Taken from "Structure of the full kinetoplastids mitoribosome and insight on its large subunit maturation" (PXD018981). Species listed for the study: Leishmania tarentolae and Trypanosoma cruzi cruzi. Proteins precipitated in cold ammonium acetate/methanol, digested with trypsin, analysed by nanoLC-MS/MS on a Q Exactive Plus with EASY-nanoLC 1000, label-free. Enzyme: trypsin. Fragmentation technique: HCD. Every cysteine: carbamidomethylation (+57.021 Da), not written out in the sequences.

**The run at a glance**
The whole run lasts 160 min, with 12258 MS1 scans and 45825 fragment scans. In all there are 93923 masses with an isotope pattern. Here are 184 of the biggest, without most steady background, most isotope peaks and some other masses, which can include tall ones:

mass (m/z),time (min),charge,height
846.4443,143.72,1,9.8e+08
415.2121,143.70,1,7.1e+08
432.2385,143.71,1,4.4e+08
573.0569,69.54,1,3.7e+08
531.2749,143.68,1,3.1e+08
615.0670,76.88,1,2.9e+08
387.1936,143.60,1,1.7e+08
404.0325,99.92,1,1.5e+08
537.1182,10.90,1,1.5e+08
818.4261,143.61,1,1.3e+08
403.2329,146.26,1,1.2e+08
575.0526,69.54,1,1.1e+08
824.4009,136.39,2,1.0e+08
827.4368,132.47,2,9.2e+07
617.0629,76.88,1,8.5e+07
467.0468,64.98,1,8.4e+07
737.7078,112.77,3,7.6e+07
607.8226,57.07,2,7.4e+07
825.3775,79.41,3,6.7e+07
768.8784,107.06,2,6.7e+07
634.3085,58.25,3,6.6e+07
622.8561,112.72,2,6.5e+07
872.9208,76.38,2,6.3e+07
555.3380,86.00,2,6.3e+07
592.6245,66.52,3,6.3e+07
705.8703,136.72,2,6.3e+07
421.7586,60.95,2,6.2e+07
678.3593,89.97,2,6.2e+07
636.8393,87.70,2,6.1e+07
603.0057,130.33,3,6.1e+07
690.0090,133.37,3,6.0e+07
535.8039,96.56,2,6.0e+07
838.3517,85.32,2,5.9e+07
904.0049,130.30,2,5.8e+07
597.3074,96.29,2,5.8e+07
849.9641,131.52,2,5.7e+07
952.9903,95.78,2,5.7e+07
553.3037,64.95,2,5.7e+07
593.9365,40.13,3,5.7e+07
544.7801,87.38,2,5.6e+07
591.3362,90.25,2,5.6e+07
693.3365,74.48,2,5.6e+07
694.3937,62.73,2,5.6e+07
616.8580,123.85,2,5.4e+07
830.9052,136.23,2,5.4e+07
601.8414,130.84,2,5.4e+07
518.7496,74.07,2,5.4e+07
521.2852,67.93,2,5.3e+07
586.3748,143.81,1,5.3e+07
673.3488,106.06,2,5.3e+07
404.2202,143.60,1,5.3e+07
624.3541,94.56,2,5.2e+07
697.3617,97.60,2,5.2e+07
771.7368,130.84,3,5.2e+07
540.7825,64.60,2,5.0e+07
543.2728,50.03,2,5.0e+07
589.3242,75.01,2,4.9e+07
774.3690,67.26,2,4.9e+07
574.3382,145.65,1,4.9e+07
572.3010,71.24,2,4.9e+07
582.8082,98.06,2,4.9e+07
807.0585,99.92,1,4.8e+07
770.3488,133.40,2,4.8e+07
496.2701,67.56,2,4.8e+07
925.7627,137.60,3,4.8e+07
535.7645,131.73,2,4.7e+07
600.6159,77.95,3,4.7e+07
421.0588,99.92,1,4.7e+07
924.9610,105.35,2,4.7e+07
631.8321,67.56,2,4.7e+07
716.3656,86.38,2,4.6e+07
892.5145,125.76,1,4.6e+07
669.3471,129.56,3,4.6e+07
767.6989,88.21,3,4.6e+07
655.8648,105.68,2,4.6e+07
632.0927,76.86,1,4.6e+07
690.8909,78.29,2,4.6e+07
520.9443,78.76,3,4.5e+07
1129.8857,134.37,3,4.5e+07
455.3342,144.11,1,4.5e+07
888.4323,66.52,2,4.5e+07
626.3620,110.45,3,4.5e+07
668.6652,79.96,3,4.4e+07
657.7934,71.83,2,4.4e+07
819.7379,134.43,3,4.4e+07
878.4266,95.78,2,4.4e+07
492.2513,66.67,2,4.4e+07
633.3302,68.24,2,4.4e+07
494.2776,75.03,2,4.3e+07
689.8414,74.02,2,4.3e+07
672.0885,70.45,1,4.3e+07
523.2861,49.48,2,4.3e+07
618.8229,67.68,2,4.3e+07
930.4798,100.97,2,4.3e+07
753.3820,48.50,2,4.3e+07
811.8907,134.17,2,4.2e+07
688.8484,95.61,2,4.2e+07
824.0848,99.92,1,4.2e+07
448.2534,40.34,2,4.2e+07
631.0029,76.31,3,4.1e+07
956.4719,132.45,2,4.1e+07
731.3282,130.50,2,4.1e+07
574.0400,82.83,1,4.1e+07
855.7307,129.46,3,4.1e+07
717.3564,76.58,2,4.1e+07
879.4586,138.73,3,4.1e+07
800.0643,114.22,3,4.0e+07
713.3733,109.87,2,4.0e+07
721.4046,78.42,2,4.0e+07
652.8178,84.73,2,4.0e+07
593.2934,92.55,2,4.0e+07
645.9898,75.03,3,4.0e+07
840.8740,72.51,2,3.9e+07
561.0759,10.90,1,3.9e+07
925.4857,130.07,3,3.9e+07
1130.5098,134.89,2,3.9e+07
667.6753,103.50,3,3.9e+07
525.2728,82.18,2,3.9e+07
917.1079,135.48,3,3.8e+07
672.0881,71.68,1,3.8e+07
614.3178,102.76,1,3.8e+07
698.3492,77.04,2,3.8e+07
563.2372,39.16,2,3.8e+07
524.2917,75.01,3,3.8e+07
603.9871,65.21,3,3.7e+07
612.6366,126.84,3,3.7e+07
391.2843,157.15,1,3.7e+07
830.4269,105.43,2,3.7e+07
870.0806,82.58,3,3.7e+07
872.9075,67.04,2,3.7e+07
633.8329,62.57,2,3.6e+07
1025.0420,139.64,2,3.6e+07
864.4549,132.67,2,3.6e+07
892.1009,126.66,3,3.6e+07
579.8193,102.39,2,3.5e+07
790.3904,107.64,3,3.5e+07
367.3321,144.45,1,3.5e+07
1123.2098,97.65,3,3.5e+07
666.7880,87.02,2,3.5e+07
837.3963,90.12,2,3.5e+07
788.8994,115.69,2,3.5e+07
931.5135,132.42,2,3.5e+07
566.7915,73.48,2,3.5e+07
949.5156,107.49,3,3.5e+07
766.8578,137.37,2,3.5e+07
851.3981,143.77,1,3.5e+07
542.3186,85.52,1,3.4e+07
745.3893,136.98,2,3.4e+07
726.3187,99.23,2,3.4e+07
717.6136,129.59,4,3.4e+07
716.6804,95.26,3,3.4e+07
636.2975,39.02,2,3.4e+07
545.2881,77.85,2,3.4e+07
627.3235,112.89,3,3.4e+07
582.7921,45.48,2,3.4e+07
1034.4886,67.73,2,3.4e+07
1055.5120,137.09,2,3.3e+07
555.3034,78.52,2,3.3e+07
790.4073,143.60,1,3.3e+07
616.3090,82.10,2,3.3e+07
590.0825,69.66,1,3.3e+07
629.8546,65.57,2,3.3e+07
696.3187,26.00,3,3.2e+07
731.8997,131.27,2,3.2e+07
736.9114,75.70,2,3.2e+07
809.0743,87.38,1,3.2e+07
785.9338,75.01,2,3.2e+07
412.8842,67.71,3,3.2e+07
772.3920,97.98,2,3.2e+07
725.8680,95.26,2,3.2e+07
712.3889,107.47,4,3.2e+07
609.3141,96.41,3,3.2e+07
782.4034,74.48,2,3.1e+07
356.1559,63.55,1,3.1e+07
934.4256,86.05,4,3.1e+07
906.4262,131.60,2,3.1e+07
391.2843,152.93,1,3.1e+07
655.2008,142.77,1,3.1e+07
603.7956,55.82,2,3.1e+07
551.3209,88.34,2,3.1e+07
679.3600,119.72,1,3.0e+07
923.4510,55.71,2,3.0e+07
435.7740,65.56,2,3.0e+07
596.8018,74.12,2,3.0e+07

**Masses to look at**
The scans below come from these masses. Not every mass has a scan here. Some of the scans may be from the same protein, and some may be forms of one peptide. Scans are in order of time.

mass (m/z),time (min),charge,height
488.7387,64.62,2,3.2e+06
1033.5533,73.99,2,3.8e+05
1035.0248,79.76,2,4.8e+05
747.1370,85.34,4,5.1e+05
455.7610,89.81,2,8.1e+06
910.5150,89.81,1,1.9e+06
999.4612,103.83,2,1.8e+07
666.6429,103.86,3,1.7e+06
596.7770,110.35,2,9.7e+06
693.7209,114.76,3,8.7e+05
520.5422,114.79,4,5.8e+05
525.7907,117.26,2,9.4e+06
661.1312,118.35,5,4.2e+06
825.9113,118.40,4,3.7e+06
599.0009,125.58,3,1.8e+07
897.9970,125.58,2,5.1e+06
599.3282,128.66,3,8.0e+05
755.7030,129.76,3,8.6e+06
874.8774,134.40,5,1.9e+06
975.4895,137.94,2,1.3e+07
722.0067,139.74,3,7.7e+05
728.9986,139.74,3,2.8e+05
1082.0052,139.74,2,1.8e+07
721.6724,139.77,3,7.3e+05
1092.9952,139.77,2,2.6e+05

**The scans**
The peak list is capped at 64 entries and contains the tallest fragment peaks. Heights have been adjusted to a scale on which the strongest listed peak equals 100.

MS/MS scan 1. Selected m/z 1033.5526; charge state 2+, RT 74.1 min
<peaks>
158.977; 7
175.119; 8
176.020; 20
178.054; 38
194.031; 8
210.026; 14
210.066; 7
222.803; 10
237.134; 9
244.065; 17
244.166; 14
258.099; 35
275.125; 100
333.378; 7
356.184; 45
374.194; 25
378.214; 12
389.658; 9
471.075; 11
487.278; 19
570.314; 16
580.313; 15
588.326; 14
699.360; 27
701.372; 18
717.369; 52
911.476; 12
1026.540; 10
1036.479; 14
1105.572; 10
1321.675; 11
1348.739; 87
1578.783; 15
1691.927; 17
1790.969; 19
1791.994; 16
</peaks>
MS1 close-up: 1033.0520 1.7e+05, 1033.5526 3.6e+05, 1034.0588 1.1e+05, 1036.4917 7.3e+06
Best candidate: unassigned
Seems to contain ions of: HHVLTEPPKPVEWRDPK [z=2] - y2 244.166, b2 275.125, b3 374.194, b4 487.278, b5 588.326, y5 701.372, b6 717.369, b8 911.476, y8 1026.540, y11 1348.739, y15 1790.969

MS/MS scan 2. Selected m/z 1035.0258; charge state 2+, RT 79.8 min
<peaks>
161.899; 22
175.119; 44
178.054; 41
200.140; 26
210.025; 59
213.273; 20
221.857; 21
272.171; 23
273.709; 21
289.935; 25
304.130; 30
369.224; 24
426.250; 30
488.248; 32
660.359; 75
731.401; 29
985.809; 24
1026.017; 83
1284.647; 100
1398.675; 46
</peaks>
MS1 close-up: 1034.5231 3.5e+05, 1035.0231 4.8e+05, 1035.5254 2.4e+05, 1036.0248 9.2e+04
Best candidate: unidentified

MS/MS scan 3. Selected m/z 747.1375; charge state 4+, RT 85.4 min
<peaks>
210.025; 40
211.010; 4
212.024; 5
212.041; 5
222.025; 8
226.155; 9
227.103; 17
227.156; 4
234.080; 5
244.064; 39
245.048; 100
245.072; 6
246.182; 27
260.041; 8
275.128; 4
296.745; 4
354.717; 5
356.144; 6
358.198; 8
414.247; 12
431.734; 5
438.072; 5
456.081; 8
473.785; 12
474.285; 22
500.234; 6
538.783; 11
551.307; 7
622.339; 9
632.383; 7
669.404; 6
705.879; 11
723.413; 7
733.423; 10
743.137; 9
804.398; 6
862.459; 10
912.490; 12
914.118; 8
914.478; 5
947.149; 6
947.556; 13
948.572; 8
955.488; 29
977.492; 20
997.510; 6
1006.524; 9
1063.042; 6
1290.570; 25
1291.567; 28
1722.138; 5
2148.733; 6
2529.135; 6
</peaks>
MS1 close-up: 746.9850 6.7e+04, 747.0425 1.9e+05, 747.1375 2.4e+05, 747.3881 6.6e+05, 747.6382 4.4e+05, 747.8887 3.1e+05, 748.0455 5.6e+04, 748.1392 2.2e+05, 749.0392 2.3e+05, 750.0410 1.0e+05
Best candidate: unidentified

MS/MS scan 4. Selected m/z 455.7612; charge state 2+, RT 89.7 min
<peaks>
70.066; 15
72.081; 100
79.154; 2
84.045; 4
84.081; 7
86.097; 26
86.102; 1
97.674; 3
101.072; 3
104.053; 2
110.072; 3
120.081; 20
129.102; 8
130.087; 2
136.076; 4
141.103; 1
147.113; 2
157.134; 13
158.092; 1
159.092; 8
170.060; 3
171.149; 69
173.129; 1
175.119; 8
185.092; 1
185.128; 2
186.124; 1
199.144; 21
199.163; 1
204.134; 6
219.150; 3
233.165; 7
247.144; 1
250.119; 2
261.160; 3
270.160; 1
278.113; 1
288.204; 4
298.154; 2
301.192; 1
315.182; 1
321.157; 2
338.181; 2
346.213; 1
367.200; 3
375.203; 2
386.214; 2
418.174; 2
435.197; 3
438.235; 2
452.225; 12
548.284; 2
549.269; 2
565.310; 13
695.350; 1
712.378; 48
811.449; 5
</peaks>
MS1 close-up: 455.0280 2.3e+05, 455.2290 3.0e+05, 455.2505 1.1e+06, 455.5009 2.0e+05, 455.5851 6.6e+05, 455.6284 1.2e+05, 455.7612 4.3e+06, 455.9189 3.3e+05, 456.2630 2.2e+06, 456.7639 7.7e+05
Best candidate: VVFLNYR
Confidence: confident
Protein: Ribosomal protein L11, putative (LtaPh_2722900, A0A640KJI4)
Explained peaks:
175.119 → y1
338.181 → y2
452.225 → y3
565.310 → y4
712.378 → y5
811.449 → y6
199.144 → b2
346.213 → b3
158.092 → y1-NH3
321.157 → y2-NH3
435.197 → y3-NH3
548.284 → y4-NH3
695.350 → y5-NH3
171.149 → a2
219.150 → int. VF-CO
233.165 → int. FL-CO
247.144 → int. VF
250.119 → int. NY-CO
261.160 → int. FL
278.113 → int. NY
375.203 → int. FLN
72.081 → immonium V
86.097 → immonium L/I
120.081 → immonium F
136.076 → immonium Y

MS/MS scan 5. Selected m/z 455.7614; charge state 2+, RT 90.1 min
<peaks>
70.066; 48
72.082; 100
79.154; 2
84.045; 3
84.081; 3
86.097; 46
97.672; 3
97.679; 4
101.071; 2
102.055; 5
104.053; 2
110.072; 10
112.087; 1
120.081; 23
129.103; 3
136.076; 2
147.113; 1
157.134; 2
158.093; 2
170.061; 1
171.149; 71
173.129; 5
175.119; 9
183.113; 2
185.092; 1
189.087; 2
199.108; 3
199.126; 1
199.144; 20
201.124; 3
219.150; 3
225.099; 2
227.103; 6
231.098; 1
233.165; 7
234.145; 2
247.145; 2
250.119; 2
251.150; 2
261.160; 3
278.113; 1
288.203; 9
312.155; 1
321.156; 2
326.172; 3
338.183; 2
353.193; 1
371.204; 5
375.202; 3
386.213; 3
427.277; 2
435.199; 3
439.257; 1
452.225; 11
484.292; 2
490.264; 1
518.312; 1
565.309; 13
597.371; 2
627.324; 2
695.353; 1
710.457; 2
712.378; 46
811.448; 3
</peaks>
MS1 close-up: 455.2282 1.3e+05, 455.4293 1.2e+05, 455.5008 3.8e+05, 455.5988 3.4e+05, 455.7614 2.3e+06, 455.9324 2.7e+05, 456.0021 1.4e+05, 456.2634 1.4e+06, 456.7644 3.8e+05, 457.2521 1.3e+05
The same precursor as scan 4 and at about the same time. The peaks in common include scan 4's b2, y1, y2, y3, y4, y5 and y6.
Best candidate: VVFLNYR
Confidence: confident
Protein: Ribosomal protein L11, putative (LtaPh_2722900, A0A640KJI4)
Explained peaks:
175.119 → y1
338.183 → y2
452.225 → y3
565.309 → y4
712.378 → y5
811.448 → y6
199.144 → b2
158.093 → y1-NH3
321.156 → y2-NH3
435.199 → y3-NH3
695.353 → y5-NH3
171.149 → a2
219.150 → int. VF-CO
233.165 → int. FL-CO
247.145 → int. VF
250.119 → int. NY-CO
261.160 → int. FL
278.113 → int. NY
375.202 → int. FLN
72.082 → immonium V
86.097 → immonium L/I
112.087 → immonium R-NH3
120.081 → immonium F
136.076 → immonium Y

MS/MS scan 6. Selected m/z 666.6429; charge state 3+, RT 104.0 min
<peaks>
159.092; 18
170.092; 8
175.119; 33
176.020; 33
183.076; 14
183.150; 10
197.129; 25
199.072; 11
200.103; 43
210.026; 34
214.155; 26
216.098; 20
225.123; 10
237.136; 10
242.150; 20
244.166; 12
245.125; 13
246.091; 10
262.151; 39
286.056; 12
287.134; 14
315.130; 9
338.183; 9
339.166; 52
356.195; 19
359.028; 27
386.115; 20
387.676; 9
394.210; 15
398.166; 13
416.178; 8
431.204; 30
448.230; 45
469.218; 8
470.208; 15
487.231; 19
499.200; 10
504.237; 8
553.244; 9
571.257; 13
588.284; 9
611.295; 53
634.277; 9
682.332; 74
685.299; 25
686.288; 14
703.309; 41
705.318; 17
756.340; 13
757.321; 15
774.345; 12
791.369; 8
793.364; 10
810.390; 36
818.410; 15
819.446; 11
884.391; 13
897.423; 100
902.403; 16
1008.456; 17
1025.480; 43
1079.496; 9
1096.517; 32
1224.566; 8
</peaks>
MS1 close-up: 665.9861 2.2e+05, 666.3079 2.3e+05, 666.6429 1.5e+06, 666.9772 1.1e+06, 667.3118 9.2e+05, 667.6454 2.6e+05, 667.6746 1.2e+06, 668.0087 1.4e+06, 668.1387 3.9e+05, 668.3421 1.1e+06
Best candidate: QLNMTDAQAQSQAYWSR
Confidence: confident
Protein: Ribosomal protein L11, putative (LtaPh_2722900, A0A640KJI4)
Explained peaks:
175.119 → y1
262.151 → y2
448.230 → y3
611.295 → y4
682.332 → y5
810.390 → y6
897.423 → y7
1025.480 → y8
1096.517 → y9
1224.566 → y10
242.150 → b2
356.195 → b3
487.231 → b4
588.284 → b5
703.309 → b6
774.345 → b7
902.403 → b8
245.125 → y2-NH3
431.204 → y3-NH3
793.364 → y6-NH3
1008.456 → y8-NH3
504.237 → y8-H2O 2+
1079.496 → y9-NH3
225.123 → b2-NH3
338.183 → b3-H2O
339.166 → b3-NH3
469.218 → b4-H2O
470.208 → b4-NH3
571.257 → b5-NH3
685.299 → b6-H2O
686.288 → b6-NH3
757.321 → b7-NH3
884.391 → b8-H2O
214.155 → a2
200.103 → int. AQ
216.098 → int. QS
246.091 → int. NM
287.134 → int. AQS
315.130 → int. DAQ
416.178 → int. TDAQ
159.092 → immonium W

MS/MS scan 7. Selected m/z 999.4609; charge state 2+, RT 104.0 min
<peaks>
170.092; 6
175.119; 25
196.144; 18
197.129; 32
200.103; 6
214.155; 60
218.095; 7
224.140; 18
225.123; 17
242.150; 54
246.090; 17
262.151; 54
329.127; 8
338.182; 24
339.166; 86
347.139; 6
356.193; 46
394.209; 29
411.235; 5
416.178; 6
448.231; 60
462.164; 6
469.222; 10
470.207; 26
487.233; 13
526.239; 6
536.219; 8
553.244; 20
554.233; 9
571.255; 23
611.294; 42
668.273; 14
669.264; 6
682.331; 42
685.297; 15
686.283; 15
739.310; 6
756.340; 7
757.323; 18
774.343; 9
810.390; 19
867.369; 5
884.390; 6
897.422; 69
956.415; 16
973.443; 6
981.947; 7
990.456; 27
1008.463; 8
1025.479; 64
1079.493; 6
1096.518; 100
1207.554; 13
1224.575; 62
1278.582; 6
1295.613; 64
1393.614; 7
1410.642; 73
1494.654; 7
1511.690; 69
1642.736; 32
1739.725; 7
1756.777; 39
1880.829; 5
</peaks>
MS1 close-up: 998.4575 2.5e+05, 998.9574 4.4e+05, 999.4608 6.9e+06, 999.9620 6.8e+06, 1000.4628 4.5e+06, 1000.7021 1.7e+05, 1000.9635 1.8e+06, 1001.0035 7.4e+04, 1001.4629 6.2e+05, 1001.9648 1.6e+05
Same neutral mass as scan 6, at another charge and at about the same time. The peaks in common include that scan's y3, y4, y5, y6, y7, y8, y9 and y10.
Best candidate: QLNMTDAQAQSQAYWSR
Confidence: confident
Protein: Ribosomal protein L11, putative (LtaPh_2722900, A0A640KJI4)
Explained peaks:
175.119 → y1
262.151 → y2
448.231 → y3
611.294 → y4
682.331 → y5
810.390 → y6
897.422 → y7
1025.479 → y8
1096.518 → y9
1224.575 → y10
1295.613 → y11
1410.642 → y12
1511.690 → y13
756.340 → y13 2+
1642.736 → y14
1756.777 → y15
242.150 → b2
356.193 → b3
487.233 → b4
774.343 → b7
973.443 → b9
1008.463 → y8-NH3
1079.493 → y9-NH3
1207.554 → y10-NH3
1278.582 → y11-NH3
1393.614 → y12-NH3
1494.654 → y13-NH3
224.140 → b2-H2O
225.123 → b2-NH3
338.182 → b3-H2O
339.166 → b3-NH3
469.222 → b4-H2O
470.207 → b4-NH3
571.255 → b5-NH3
685.297 → b6-H2O
686.283 → b6-NH3
757.323 → b7-NH3
884.390 → b8-H2O
956.415 → b9-NH3
214.155 → a2
990.456 → precursor-H2O 2+
200.103 → int. AQ
218.095 → int. NM-CO
246.090 → int. NM
329.127 → int. NMT-H2O
347.139 → int. NMT
416.178 → int. TDAQ
462.164 → int. NMTD

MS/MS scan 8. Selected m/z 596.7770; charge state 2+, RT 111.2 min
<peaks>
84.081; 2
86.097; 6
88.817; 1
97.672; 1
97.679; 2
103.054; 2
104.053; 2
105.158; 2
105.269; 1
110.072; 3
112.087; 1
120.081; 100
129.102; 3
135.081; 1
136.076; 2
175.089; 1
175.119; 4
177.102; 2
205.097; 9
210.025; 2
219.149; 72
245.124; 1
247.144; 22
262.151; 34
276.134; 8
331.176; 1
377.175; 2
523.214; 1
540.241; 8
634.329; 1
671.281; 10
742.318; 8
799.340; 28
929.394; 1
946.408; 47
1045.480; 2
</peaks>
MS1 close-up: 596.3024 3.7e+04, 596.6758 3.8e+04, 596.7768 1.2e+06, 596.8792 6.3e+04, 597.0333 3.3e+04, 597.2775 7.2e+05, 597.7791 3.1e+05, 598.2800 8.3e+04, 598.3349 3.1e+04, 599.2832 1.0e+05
Best candidate: FVFGAMYDSR
Confidence: confident
Protein: Large ribosomal subunit protein uL4m (LtaPh_1112600, A0A640KBE3)
Explained peaks:
175.119 → y1
262.151 → y2
377.175 → y3
540.241 → y4
671.281 → y5
742.318 → y6
799.340 → y7
946.408 → y8
1045.480 → y9
247.144 → b2
245.124 → y2-NH3
523.214 → y4-NH3
219.149 → a2
177.102 → int. FG-CO
205.097 → int. FG
276.134 → int. FGA
104.053 → immonium M
112.087 → immonium R-NH3
120.081 → immonium F
136.076 → immonium Y

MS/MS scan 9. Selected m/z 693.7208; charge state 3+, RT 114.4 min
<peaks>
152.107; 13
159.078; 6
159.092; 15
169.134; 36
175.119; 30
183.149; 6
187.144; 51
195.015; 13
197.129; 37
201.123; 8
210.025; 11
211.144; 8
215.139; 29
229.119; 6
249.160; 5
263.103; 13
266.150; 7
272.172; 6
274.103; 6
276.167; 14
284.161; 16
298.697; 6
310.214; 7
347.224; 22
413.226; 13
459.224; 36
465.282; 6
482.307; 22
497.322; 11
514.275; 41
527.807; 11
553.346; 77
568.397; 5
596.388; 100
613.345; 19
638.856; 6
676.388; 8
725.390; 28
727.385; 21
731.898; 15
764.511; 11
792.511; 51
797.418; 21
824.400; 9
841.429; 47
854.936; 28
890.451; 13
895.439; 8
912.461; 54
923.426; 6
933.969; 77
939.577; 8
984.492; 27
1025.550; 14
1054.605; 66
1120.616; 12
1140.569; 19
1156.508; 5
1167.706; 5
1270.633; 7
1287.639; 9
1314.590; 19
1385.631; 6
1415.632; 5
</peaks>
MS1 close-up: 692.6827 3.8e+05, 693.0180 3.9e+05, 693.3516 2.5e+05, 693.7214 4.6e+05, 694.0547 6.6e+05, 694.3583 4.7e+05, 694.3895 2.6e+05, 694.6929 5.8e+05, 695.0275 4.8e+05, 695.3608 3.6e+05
Best candidate: QRIVVPVFDLANNVTHTR
Confidence: confident
Protein: Large ribosomal subunit protein uL4m (LtaPh_1112600, A0A640KBE3)
Explained peaks:
175.119 → y1
276.167 → y2
413.226 → y3
514.275 → y4
613.345 → y5
727.385 → y6
841.429 → y7
912.461 → y8
1025.550 → y9
1140.569 → y10
1287.639 → y11
497.322 → b4
249.160 → b4 2+
596.388 → b5
298.697 → b5 2+
347.224 → b6 2+
792.511 → b7
939.577 → b8
1054.605 → b9
527.807 → b9 2+
824.400 → y7-NH3
895.439 → y8-NH3
725.390 → b13-NH3 2+
568.397 → a5
764.511 → a7
169.134 → int. VP-CO
197.129 → int. VP
201.123 → int. VT
229.119 → int. DL
263.103 → int. FD
459.224 → int. PVFD

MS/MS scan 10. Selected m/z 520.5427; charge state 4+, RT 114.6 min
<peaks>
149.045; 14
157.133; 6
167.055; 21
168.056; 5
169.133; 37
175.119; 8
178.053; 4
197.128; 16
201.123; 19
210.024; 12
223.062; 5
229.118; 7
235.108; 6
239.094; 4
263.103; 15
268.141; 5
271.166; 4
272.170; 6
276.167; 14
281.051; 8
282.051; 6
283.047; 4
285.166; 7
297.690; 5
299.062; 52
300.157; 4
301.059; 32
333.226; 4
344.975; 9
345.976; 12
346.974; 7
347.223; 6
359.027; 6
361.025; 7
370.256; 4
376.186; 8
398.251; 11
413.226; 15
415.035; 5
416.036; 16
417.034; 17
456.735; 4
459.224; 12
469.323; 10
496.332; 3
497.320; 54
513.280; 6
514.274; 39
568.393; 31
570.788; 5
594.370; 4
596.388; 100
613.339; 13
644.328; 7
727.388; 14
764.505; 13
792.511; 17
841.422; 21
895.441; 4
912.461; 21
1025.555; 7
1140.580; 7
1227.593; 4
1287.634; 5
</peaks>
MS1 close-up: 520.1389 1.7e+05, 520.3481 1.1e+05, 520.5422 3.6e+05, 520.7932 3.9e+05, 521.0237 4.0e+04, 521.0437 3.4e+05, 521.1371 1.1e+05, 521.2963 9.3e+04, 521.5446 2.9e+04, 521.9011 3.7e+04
Same neutral mass as scan 9, in a different charge state and at about the same time. The peaks in common include that scan's y4, y5, y6, y7, y8, y9, y10 and y11.
Best candidate: QRIVVPVFDLANNVTHTR
Confidence: confident
Protein: Large ribosomal subunit protein uL4m (LtaPh_1112600, A0A640KBE3)
Explained peaks:
175.119 → y1
276.167 → y2
413.226 → y3
514.274 → y4
613.339 → y5
727.388 → y6
841.422 → y7
912.461 → y8
456.735 → y8 2+
1025.555 → y9
513.280 → y9 2+
1140.580 → y10
570.788 → y10 2+
1287.634 → y11
644.328 → y11 2+
285.166 → b2
398.251 → b3
497.320 → b4
596.388 → b5
347.223 → b6 2+
792.511 → b7
895.441 → y8-NH3
268.141 → b2-NH3
370.256 → a3
469.323 → a4
568.393 → a5
169.133 → int. VP-CO
197.128 → int. VP
201.123 → int. VT
229.118 → int. DL
235.108 → int. FD-CO
263.103 → int. FD
300.157 → int. DLA
376.186 → int. FDL
459.224 → int. PVFD

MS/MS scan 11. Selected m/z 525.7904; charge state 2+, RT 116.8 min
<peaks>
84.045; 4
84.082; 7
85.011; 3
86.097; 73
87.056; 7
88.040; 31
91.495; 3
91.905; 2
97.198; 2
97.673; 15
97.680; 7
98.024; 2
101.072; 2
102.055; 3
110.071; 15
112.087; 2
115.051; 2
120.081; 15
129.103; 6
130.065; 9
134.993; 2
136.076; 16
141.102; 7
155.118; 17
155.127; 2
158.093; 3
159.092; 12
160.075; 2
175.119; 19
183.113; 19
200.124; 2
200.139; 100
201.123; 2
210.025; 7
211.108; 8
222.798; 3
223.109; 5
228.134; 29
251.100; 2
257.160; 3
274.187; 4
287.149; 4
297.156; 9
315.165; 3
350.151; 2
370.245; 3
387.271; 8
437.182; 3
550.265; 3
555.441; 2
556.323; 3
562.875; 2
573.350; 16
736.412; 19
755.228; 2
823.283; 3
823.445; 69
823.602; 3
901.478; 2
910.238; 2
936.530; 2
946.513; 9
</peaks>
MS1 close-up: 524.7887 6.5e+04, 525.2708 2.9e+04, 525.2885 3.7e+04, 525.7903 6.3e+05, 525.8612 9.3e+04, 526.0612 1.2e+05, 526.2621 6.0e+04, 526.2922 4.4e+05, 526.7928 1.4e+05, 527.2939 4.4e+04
Best candidate: NLSYWLVR
Confidence: confident
Protein: Large ribosomal subunit protein uL4m (LtaPh_1112600, A0A640KBE3)
Explained peaks:
175.119 → y1
274.187 → y2
387.271 → y3
573.350 → y4
736.412 → y5
823.445 → y6
936.530 → y7
228.134 → b2
315.165 → b3
158.093 → y1-NH3
257.160 → y2-NH3
370.245 → y3-NH3
556.323 → y4-NH3
211.108 → b2-NH3
297.156 → b3-H2O
87.056 → a1
200.139 → a2
183.113 → int. LS-H2O
201.123 → int. LS
223.109 → int. SY-CO
251.100 → int. SY
350.151 → int. YW
437.182 → int. SYW
550.265 → int. LSYW
86.097 → immonium L/I
112.087 → immonium R-NH3
136.076 → immonium Y
159.092 → immonium W

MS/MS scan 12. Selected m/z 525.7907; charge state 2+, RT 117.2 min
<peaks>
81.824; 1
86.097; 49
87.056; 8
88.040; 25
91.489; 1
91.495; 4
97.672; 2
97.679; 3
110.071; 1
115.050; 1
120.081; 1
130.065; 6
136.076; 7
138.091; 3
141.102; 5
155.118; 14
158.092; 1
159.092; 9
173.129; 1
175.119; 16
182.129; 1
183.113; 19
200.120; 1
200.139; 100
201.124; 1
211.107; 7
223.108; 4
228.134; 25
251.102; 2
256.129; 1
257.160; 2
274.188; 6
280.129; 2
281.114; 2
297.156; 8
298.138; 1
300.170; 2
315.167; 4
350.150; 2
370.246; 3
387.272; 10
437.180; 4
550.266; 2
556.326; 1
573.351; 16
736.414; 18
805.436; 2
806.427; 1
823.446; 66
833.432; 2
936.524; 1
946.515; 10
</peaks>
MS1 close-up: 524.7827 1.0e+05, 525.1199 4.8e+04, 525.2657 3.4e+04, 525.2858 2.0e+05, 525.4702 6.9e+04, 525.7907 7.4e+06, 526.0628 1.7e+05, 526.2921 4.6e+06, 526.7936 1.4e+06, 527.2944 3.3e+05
The same precursor as scan 11 and at about the same time. Recurring here: scan 11's b3, y1, y2, y3, y4, y5, y6 and y7.
Best candidate: NLSYWLVR
Confidence: confident
Protein: Large ribosomal subunit protein uL4m (LtaPh_1112600, A0A640KBE3)
Explained peaks:
175.119 → y1
274.188 → y2
387.272 → y3
573.351 → y4
736.414 → y5
823.446 → y6
936.524 → y7
228.134 → b2
315.167 → b3
158.092 → y1-NH3
257.160 → y2-NH3
370.246 → y3-NH3
556.326 → y4-NH3
805.436 → y6-H2O
806.427 → y6-NH3
211.107 → b2-NH3
297.156 → b3-H2O
298.138 → b3-NH3
87.056 → a1
200.139 → a2
173.129 → int. LS-CO
183.113 → int. LS-H2O
201.124 → int. LS
223.108 → int. SY-CO
251.102 → int. SY
300.170 → int. WL
350.150 → int. YW
437.180 → int. SYW
550.266 → int. LSYW
86.097 → immonium L/I
136.076 → immonium Y
159.092 → immonium W

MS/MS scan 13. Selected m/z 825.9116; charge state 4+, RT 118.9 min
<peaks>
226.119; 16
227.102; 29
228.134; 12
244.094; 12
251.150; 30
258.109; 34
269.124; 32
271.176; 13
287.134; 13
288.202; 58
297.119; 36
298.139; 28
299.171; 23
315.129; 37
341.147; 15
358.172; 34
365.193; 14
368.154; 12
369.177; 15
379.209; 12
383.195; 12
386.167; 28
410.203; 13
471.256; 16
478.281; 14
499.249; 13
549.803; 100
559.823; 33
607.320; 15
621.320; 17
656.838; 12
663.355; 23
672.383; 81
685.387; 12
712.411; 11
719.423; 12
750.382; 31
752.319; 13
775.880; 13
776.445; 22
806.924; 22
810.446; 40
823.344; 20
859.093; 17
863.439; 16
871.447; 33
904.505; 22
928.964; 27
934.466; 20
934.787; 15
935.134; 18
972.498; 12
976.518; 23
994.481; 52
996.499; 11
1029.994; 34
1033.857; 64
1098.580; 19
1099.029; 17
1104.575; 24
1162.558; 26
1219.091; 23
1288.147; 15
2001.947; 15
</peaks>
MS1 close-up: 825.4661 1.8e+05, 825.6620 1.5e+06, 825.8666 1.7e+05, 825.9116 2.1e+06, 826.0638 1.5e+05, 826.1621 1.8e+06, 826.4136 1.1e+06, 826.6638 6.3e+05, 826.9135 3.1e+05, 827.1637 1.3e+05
Best candidate: AEGGALNLHLQHAMDELNTADTREHILSSR via the M+1 peak
Confidence: probable
Protein: Uncharacterized protein (LtaPh_2719700, A0A640KKQ5)
Explained peaks:
712.411 → y6
549.803 → y9 2+
607.320 → y10 2+
750.382 → y13 2+
806.924 → y14 2+
871.447 → y15 2+
928.964 → y16 2+
994.481 → y17 2+
1029.994 → y18 2+
1162.558 → y20 2+
1219.091 → y21 2+
934.466 → y24 3+
1033.857 → y28 3+
258.109 → b3
315.129 → b4
386.167 → b5
499.249 → b6
863.439 → b9
976.518 → b10
1104.575 → b11
621.320 → b12 2+
656.838 → b13 2+
297.119 → b4-H2O
368.154 → b5-H2O
287.134 → a4
358.172 → a5
471.256 → a6
228.134 → int. LN
244.094 → int. EGG
251.150 → int. LH
299.171 → int. ALN
365.193 → int. NLH
379.209 → int. HLQ
478.281 → int. LNLH

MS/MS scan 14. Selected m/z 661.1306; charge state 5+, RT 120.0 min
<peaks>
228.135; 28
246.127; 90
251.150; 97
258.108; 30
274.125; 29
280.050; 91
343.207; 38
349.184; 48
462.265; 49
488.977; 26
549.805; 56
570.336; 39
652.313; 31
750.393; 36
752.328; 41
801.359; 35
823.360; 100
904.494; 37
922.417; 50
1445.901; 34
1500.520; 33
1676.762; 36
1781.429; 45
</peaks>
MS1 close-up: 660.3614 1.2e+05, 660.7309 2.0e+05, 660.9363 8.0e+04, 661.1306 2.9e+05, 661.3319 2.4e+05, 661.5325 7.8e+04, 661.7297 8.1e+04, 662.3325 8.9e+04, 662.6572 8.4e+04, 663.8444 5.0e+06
Best candidate: no confident match

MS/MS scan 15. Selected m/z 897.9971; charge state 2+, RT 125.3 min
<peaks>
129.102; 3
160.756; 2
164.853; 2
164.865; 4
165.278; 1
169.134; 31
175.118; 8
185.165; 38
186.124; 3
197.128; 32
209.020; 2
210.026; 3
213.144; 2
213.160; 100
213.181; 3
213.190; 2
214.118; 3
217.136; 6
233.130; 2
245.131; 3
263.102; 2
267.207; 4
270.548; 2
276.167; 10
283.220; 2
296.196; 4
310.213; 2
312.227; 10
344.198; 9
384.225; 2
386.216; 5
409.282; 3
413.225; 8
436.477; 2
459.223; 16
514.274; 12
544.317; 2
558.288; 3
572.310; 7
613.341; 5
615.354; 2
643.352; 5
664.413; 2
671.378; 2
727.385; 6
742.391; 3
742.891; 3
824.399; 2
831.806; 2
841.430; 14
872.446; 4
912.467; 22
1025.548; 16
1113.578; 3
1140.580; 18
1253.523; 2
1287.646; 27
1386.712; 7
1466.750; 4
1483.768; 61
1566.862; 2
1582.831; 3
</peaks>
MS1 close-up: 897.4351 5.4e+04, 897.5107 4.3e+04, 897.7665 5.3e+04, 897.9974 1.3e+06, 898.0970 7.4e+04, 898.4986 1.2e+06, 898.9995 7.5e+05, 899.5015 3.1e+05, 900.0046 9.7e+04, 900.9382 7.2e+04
Relative to scan 9, the neutral mass is about 284.16 Da lighter. The peaks in common include scan 9's y4, y5, y6, y7, y8, y9, y10 and y11. Moved by the same mass: scan 9's b4 to 213.160 (b2 here), b5 to 312.227 (b3 here).
Best candidate: IVVPVFDLANNVTHTR
Confidence: confident
Protein: Large ribosomal subunit protein uL4m (LtaPh_1112600, A0A640KBE3)
Explained peaks:
175.118 → y1
276.167 → y2
413.225 → y3
514.274 → y4
613.341 → y5
727.385 → y6
841.430 → y7
912.467 → y8
1025.548 → y9
1140.580 → y10
1287.646 → y11
1386.712 → y12
1483.768 → y13
742.391 → y13 2+
1582.831 → y14
213.160 → b2
312.227 → b3
409.282 → b4
824.399 → y7-NH3
1466.750 → y13-NH3
185.165 → a2
169.134 → int. VP-CO
186.124 → int. NV-CO
197.128 → int. VP
214.118 → int. NV
263.102 → int. FD
296.196 → int. VVP
344.198 → int. PVF
459.223 → int. PVFD
572.310 → int. PVFDL
742.891 → y13 2+ isotope

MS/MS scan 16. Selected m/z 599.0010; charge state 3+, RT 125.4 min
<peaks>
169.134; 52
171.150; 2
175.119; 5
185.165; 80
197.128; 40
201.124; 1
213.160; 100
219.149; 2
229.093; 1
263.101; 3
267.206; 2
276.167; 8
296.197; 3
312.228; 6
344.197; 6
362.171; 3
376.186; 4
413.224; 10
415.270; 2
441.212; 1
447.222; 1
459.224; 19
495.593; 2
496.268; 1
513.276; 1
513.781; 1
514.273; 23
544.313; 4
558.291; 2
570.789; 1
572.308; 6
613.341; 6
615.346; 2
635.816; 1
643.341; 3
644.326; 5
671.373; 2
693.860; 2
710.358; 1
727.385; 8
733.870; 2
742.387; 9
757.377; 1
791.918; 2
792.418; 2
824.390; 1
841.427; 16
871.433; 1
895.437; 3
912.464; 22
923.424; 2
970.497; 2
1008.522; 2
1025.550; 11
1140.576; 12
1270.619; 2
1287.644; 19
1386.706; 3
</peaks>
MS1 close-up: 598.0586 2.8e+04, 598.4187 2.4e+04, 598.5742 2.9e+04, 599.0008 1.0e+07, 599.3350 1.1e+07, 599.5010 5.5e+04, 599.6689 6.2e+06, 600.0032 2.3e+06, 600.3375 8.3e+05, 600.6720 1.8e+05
Same neutral mass as scan 15, in a different charge state and at about the same time. Shared peaks include scan 15's y6, y7, y8, y9, y10, y11, y12 and y13 2+.
Best candidate: IVVPVFDLANNVTHTR
Confidence: confident
Protein: Large ribosomal subunit protein uL4m (LtaPh_1112600, A0A640KBE3)
Explained peaks:
175.119 → y1
276.167 → y2
413.224 → y3
514.273 → y4
613.341 → y5
727.385 → y6
841.427 → y7
912.464 → y8
1025.550 → y9
513.276 → y9 2+
1140.576 → y10
570.789 → y10 2+
1287.644 → y11
644.326 → y11 2+
1386.706 → y12
693.860 → y12 2+
742.387 → y13 2+
791.918 → y14 2+
213.160 → b2
312.228 → b3
496.268 → y4-H2O
710.358 → y6-NH3
895.437 → y8-NH3
1008.522 → y9-NH3
1270.619 → y11-NH3
635.816 → y11-NH3 2+
733.870 → y13-NH3 2+
185.165 → a2
169.134 → int. VP-CO
197.128 → int. VP
201.124 → int. VT
229.093 → int. NN
263.101 → int. FD
296.197 → int. VVP
344.197 → int. PVF
362.171 → int. VFD
376.186 → int. FDL
447.222 → int. FDLA
459.224 → int. PVFD
572.308 → int. PVFDL
643.341 → int. PVFDLA
513.781 → y9 2+ isotope
792.418 → y14 2+ isotope

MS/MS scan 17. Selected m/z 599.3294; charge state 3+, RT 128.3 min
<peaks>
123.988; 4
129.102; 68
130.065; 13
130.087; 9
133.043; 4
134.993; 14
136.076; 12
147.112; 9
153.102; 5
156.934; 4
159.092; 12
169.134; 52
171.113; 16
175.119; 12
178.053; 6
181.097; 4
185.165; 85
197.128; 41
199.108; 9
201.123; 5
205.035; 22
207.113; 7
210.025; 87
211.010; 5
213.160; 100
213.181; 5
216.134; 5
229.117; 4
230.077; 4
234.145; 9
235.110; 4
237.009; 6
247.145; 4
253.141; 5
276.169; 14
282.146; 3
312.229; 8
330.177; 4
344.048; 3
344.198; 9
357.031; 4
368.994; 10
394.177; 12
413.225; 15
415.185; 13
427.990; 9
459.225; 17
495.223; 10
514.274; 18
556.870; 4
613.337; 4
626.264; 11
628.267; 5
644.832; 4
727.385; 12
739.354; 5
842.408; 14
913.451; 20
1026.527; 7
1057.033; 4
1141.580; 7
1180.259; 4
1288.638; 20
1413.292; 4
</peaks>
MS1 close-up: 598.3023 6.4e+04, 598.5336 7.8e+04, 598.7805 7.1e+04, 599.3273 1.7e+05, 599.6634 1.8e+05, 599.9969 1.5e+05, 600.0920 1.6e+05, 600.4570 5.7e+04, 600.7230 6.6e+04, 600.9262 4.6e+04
Relative to scan 16, the neutral mass is about 0.99 Da heavier. Shared peaks include scan 16's b2, b3, y1, y2, y3, y4, y5 and y6. Moved by the same mass: scan 16's y7 to 842.408, y8 to 913.451, y9 to 1026.527, y10 to 1141.580, y11 to 1288.638.
Best candidate: IVVPVFDLAN[Deamidated]NVTHTR
Confidence: confident
Protein: Large ribosomal subunit protein uL4m (LtaPh_1112600, A0A640KBE3)
Explained peaks:
175.119 → y1
276.169 → y2
413.225 → y3
207.113 → y3 2+
514.274 → y4
613.337 → y5
727.385 → y6
842.408 → y7
913.451 → y8
1026.527 → y9
1141.580 → y10
1288.638 → y11
213.160 → b2
312.229 → b3
185.165 → a2
344.198 → int. PVF
415.185 → int. DLAN[Deamidated]
459.225 → int. PVFD

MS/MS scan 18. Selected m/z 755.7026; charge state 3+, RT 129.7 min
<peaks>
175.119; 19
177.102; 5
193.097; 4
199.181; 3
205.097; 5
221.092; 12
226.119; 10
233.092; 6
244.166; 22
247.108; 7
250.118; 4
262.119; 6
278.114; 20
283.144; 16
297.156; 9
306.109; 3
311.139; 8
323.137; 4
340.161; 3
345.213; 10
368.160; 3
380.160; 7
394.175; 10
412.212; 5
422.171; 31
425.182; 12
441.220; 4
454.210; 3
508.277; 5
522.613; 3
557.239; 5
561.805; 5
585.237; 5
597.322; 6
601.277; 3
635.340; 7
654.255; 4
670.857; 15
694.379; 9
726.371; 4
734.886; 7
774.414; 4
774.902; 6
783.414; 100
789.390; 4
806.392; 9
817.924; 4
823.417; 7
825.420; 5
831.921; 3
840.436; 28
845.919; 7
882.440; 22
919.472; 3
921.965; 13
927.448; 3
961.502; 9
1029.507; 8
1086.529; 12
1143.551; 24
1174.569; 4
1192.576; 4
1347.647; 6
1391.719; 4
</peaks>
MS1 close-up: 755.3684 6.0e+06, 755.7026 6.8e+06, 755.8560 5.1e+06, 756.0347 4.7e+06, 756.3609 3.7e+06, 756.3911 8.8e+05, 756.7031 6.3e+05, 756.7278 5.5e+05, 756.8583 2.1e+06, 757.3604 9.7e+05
Best candidate: no reliable match

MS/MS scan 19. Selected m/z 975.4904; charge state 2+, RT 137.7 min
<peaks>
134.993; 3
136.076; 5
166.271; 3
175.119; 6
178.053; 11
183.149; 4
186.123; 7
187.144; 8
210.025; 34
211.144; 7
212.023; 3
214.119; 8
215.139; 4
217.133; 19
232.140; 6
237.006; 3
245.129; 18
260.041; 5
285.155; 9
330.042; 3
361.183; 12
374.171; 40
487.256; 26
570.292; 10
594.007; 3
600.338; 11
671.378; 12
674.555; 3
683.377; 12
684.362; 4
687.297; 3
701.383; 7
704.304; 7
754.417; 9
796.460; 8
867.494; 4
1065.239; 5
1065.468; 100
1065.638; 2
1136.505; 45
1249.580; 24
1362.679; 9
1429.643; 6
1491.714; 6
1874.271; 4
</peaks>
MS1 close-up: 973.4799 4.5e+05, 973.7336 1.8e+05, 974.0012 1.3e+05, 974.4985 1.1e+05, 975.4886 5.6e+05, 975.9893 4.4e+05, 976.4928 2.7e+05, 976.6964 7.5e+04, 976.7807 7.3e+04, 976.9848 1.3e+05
Best candidate: SGTSATMVKSDAAKTPANGR
Confidence: possible
Protein: Uncharacterized protein (LtaPh_3024700, A0A640KNC8), if the peptide is right
Explained peaks:
175.119 → y1
232.140 → y2
1065.468 → b11
1136.505 → b12
867.494 → y9-H2O

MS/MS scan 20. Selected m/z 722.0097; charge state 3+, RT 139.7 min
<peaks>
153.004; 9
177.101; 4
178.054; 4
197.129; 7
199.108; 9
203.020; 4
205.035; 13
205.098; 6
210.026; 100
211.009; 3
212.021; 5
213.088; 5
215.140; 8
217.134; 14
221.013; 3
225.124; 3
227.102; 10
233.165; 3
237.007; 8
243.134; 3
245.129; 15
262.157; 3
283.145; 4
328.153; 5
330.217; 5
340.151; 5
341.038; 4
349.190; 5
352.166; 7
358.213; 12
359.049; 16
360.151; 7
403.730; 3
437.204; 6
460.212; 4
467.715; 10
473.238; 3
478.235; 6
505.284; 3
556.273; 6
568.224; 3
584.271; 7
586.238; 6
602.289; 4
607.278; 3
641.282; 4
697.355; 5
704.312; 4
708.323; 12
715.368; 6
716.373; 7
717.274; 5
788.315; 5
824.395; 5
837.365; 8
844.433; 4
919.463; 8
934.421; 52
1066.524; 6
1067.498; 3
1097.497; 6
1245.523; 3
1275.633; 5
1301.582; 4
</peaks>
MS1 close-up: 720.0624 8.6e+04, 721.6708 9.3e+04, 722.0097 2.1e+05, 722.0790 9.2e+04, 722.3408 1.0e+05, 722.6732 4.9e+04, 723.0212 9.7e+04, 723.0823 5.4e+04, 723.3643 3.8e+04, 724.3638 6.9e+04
Best candidate: ELDPFIFGFYPETEEMAK via the M+1 peak
Confidence: probable
Protein: Large ribosomal subunit protein uL4m (LtaPh_1112600, A0A640KBE3)
Explained peaks:
349.190 → y3
478.235 → y4
607.278 → y5
708.323 → y6
837.365 → y7
934.421 → y8
467.715 → y8 2+
1097.497 → y9
1301.582 → y11
243.134 → b2
602.289 → b5
715.368 → b6
919.463 → b8
1066.524 → b9
225.124 → b2-H2O
340.151 → b3-H2O
437.204 → b4-H2O
584.271 → b5-H2O
697.355 → b6-H2O
844.433 → b7-H2O
215.140 → a2
328.153 → int. PET
352.166 → int. FGF
358.213 → int. PFI
473.238 → int. LDPF
505.284 → int. PFIF
586.238 → int. PETEE
717.274 → int. PETEEM
716.373 → b6 isotope

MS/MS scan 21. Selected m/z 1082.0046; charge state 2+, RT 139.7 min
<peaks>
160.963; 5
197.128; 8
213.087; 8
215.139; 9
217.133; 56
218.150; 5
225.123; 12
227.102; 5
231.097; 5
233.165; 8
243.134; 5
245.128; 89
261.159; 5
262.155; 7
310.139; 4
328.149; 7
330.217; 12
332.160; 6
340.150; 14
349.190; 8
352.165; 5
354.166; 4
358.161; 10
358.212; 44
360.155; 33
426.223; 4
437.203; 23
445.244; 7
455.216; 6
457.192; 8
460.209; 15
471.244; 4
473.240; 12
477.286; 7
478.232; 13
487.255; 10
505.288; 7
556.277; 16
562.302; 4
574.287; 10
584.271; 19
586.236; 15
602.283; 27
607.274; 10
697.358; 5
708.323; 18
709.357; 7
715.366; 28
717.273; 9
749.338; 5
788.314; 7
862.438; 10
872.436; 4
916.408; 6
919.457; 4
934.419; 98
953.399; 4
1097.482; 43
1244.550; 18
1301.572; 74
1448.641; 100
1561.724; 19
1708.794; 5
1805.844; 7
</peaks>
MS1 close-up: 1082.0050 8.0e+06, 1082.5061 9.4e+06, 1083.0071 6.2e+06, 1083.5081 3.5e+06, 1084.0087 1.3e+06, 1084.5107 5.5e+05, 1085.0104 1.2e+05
Best candidate: ELDPFIFGFYPETEEMAK
Confidence: confident
Protein: Large ribosomal subunit protein uL4m (LtaPh_1112600, A0A640KBE3)
Explained peaks:
218.150 → y2
349.190 → y3
478.232 → y4
607.274 → y5
708.323 → y6
934.419 → y8
1097.482 → y9
1244.550 → y10
1301.572 → y11
1448.641 → y12
1561.724 → y13
1708.794 → y14
1805.844 → y15
243.134 → b2
358.161 → b3
455.216 → b4
602.283 → b5
715.366 → b6
862.438 → b7
919.457 → b8
332.160 → y3-NH3
916.408 → y8-H2O
225.123 → b2-H2O
340.150 → b3-H2O
437.203 → b4-H2O
584.271 → b5-H2O
697.358 → b6-H2O
215.139 → a2
574.287 → a5
213.087 → int. DP
217.133 → int. PF-CO
227.102 → int. PE
231.097 → int. ET
233.165 → int. FI-CO
245.128 → int. PF
261.159 → int. FI
310.139 → int. PET-H2O
328.149 → int. PET
352.165 → int. FGF
358.212 → int. PFI
360.155 → int. DPF
457.192 → int. PETE
473.240 → int. LDPF
562.302 → int. PFIFG
586.236 → int. PETEE
717.273 → int. PETEEM

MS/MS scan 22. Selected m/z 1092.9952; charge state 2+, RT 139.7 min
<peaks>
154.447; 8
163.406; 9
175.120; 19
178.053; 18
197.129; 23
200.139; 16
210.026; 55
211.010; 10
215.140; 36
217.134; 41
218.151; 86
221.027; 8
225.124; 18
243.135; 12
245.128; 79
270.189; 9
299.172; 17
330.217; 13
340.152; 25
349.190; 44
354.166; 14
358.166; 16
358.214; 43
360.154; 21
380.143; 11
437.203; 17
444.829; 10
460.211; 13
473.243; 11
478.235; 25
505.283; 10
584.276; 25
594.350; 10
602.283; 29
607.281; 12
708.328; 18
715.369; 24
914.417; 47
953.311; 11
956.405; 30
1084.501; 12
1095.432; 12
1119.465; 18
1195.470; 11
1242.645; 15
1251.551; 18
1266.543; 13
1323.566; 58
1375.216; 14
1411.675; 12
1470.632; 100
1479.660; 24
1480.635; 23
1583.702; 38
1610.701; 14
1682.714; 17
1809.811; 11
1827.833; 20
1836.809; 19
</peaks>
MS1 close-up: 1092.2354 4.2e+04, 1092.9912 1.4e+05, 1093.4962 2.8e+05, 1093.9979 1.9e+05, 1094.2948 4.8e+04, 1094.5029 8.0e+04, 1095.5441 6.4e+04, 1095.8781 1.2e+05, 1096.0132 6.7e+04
Relative to scan 21, the neutral mass is about 21.98 Da heavier. Recurring here: scan 21's b3, b5, b6, y2, y3, y4, y5 and y6. Shifted by that mass: that scan's y8 to 956.405, y9 to 1119.465, y10 to 1266.543, y11 to 1323.566, y12 to 1470.632.
Best candidate: ELDPFIFGFYPETEEMAK with a sodium ion in place of a proton (+21.982 Da) (unlocalised)
Confidence: probable
Protein: Large ribosomal subunit protein uL4m (LtaPh_1112600, A0A640KBE3)
Explained peaks:
218.151 → y2
349.190 → y3
478.235 → y4
607.281 → y5
708.328 → y6
956.405 → y8
1119.465 → y9
1266.543 → y10
1323.566 → y11
1470.632 → y12
1583.702 → y13
1827.833 → y15
914.417 → y15 2+
243.135 → b2
358.166 → b3
602.283 → b5
715.369 → b6
1836.809 → b15
200.139 → y2-H2O
1809.811 → y15-H2O
225.124 → b2-H2O
340.152 → b3-H2O
437.203 → b4-H2O
584.276 → b5-H2O
215.140 → a2
1084.501 → precursor-NH3 2+
217.134 → int. PF-CO
245.128 → int. PF
358.214 → int. PFI
360.154 → int. DPF
473.243 → int. LDPF
505.283 → int. PFIF

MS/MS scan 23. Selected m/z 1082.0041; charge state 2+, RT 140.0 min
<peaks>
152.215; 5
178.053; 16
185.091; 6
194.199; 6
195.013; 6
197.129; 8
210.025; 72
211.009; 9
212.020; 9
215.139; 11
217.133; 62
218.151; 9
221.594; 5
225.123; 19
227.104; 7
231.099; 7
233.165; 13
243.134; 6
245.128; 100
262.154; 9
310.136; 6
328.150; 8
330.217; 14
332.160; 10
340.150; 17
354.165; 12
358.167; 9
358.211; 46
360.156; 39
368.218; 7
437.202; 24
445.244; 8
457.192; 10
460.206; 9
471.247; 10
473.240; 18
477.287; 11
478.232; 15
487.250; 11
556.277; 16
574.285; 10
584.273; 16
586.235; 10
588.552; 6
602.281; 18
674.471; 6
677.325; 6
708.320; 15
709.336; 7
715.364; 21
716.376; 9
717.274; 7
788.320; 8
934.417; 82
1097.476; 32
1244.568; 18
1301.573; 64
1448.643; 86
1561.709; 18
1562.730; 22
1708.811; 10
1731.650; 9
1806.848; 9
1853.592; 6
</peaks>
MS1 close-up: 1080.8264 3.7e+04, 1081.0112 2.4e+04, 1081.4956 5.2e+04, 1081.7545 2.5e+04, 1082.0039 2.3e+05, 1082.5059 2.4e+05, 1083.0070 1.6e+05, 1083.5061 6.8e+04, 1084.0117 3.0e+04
The same precursor as scan 21 and at about the same time. Shared peaks include that scan's y6, y8, y9, y10, y11, y12, y13 and y14.
Best candidate: ELDPFIFGFYPETEEMAK
Confidence: confident
Protein: Large ribosomal subunit protein uL4m (LtaPh_1112600, A0A640KBE3)
Explained peaks:
218.151 → y2
478.232 → y4
708.320 → y6
934.417 → y8
1097.476 → y9
1244.568 → y10
1301.573 → y11
1448.643 → y12
1561.709 → y13
1708.811 → y14
243.134 → b2
358.167 → b3
602.281 → b5
715.364 → b6
332.160 → y3-NH3
225.123 → b2-H2O
340.150 → b3-H2O
437.202 → b4-H2O
584.273 → b5-H2O
215.139 → a2
574.285 → a5
217.133 → int. PF-CO
227.104 → int. PE
231.099 → int. ET
245.128 → int. PF
328.150 → int. PET
358.211 → int. PFI
360.156 → int. DPF
457.192 → int. PETE
473.240 → int. LDPF
586.235 → int. PETEE
717.274 → int. PETEEM

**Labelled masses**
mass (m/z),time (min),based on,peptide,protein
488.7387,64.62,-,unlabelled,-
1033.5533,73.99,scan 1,unlabelled,-
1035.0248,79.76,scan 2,unlabelled,-
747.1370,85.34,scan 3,unlabelled,-
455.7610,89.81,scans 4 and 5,VVFLNYR,"Ribosomal protein L11, putative (A0A640KJI4)"
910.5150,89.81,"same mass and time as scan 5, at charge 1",VVFLNYR,"Ribosomal protein L11, putative (A0A640KJI4)"
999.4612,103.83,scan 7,QLNMTDAQAQSQAYWSR,"Ribosomal protein L11, putative (A0A640KJI4)"
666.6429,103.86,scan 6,QLNMTDAQAQSQAYWSR,"Ribosomal protein L11, putative (A0A640KJI4)"
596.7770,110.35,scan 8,FVFGAMYDSR,Large ribosomal subunit protein uL4m (A0A640KBE3)
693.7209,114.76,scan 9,QRIVVPVFDLANNVTHTR,Large ribosomal subunit protein uL4m (A0A640KBE3)
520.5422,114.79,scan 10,QRIVVPVFDLANNVTHTR,Large ribosomal subunit protein uL4m (A0A640KBE3)
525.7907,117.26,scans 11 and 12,NLSYWLVR,Large ribosomal subunit protein uL4m (A0A640KBE3)
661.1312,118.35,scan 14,unlabelled,-
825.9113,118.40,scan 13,AEGGALNLHLQHAMDELNTADTREHILSSR via the M+1 peak,Uncharacterized protein (A0A640KKQ5)
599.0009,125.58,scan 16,IVVPVFDLANNVTHTR,Large ribosomal subunit protein uL4m (A0A640KBE3)
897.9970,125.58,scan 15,IVVPVFDLANNVTHTR,Large ribosomal subunit protein uL4m (A0A640KBE3)
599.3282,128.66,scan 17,IVVPVFDLAN[Deamidated]NVTHTR,Large ribosomal subunit protein uL4m (A0A640KBE3)
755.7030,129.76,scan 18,unlabelled,-
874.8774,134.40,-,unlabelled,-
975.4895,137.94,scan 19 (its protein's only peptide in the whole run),SGTSATMVKSDAAKTPANGR (uncertain),"Uncharacterized protein (A0A640KNC8), if the peptide is right (rests on one peptide)"
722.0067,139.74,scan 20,ELDPFIFGFYPETEEMAK via the M+1 peak,Large ribosomal subunit protein uL4m (A0A640KBE3)
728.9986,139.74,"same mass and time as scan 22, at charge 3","ELDPFIFGFYPETEEMAK, carrying a sodium ion in place of a proton (+21.982 Da) at an undetermined site",Large ribosomal subunit protein uL4m (A0A640KBE3)
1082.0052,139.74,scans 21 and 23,ELDPFIFGFYPETEEMAK,Large ribosomal subunit protein uL4m (A0A640KBE3)
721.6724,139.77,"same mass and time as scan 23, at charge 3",ELDPFIFGFYPETEEMAK,Large ribosomal subunit protein uL4m (A0A640KBE3)
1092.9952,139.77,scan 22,"ELDPFIFGFYPETEEMAK plus a sodium ion in place of a proton (+21.982 Da), site not determined",Large ribosomal subunit protein uL4m (A0A640KBE3)

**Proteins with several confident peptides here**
- Scans 4, 5, 6 and 7: 2 peptides of Ribosomal protein L11, putative (LtaPh_2722900, A0A640KJI4). These scans cover residues 308-314 and 323-339 of its 345 residues.
- Scans 8, 9, 10, 11, 12, 15, 16, 17, 20, 21, 22 and 23: 5 peptides of Large ribosomal subunit protein uL4m (LtaPh_1112600, A0A640KBE3). These scans cover residues 18-27 and 110-153 of its 458 residues.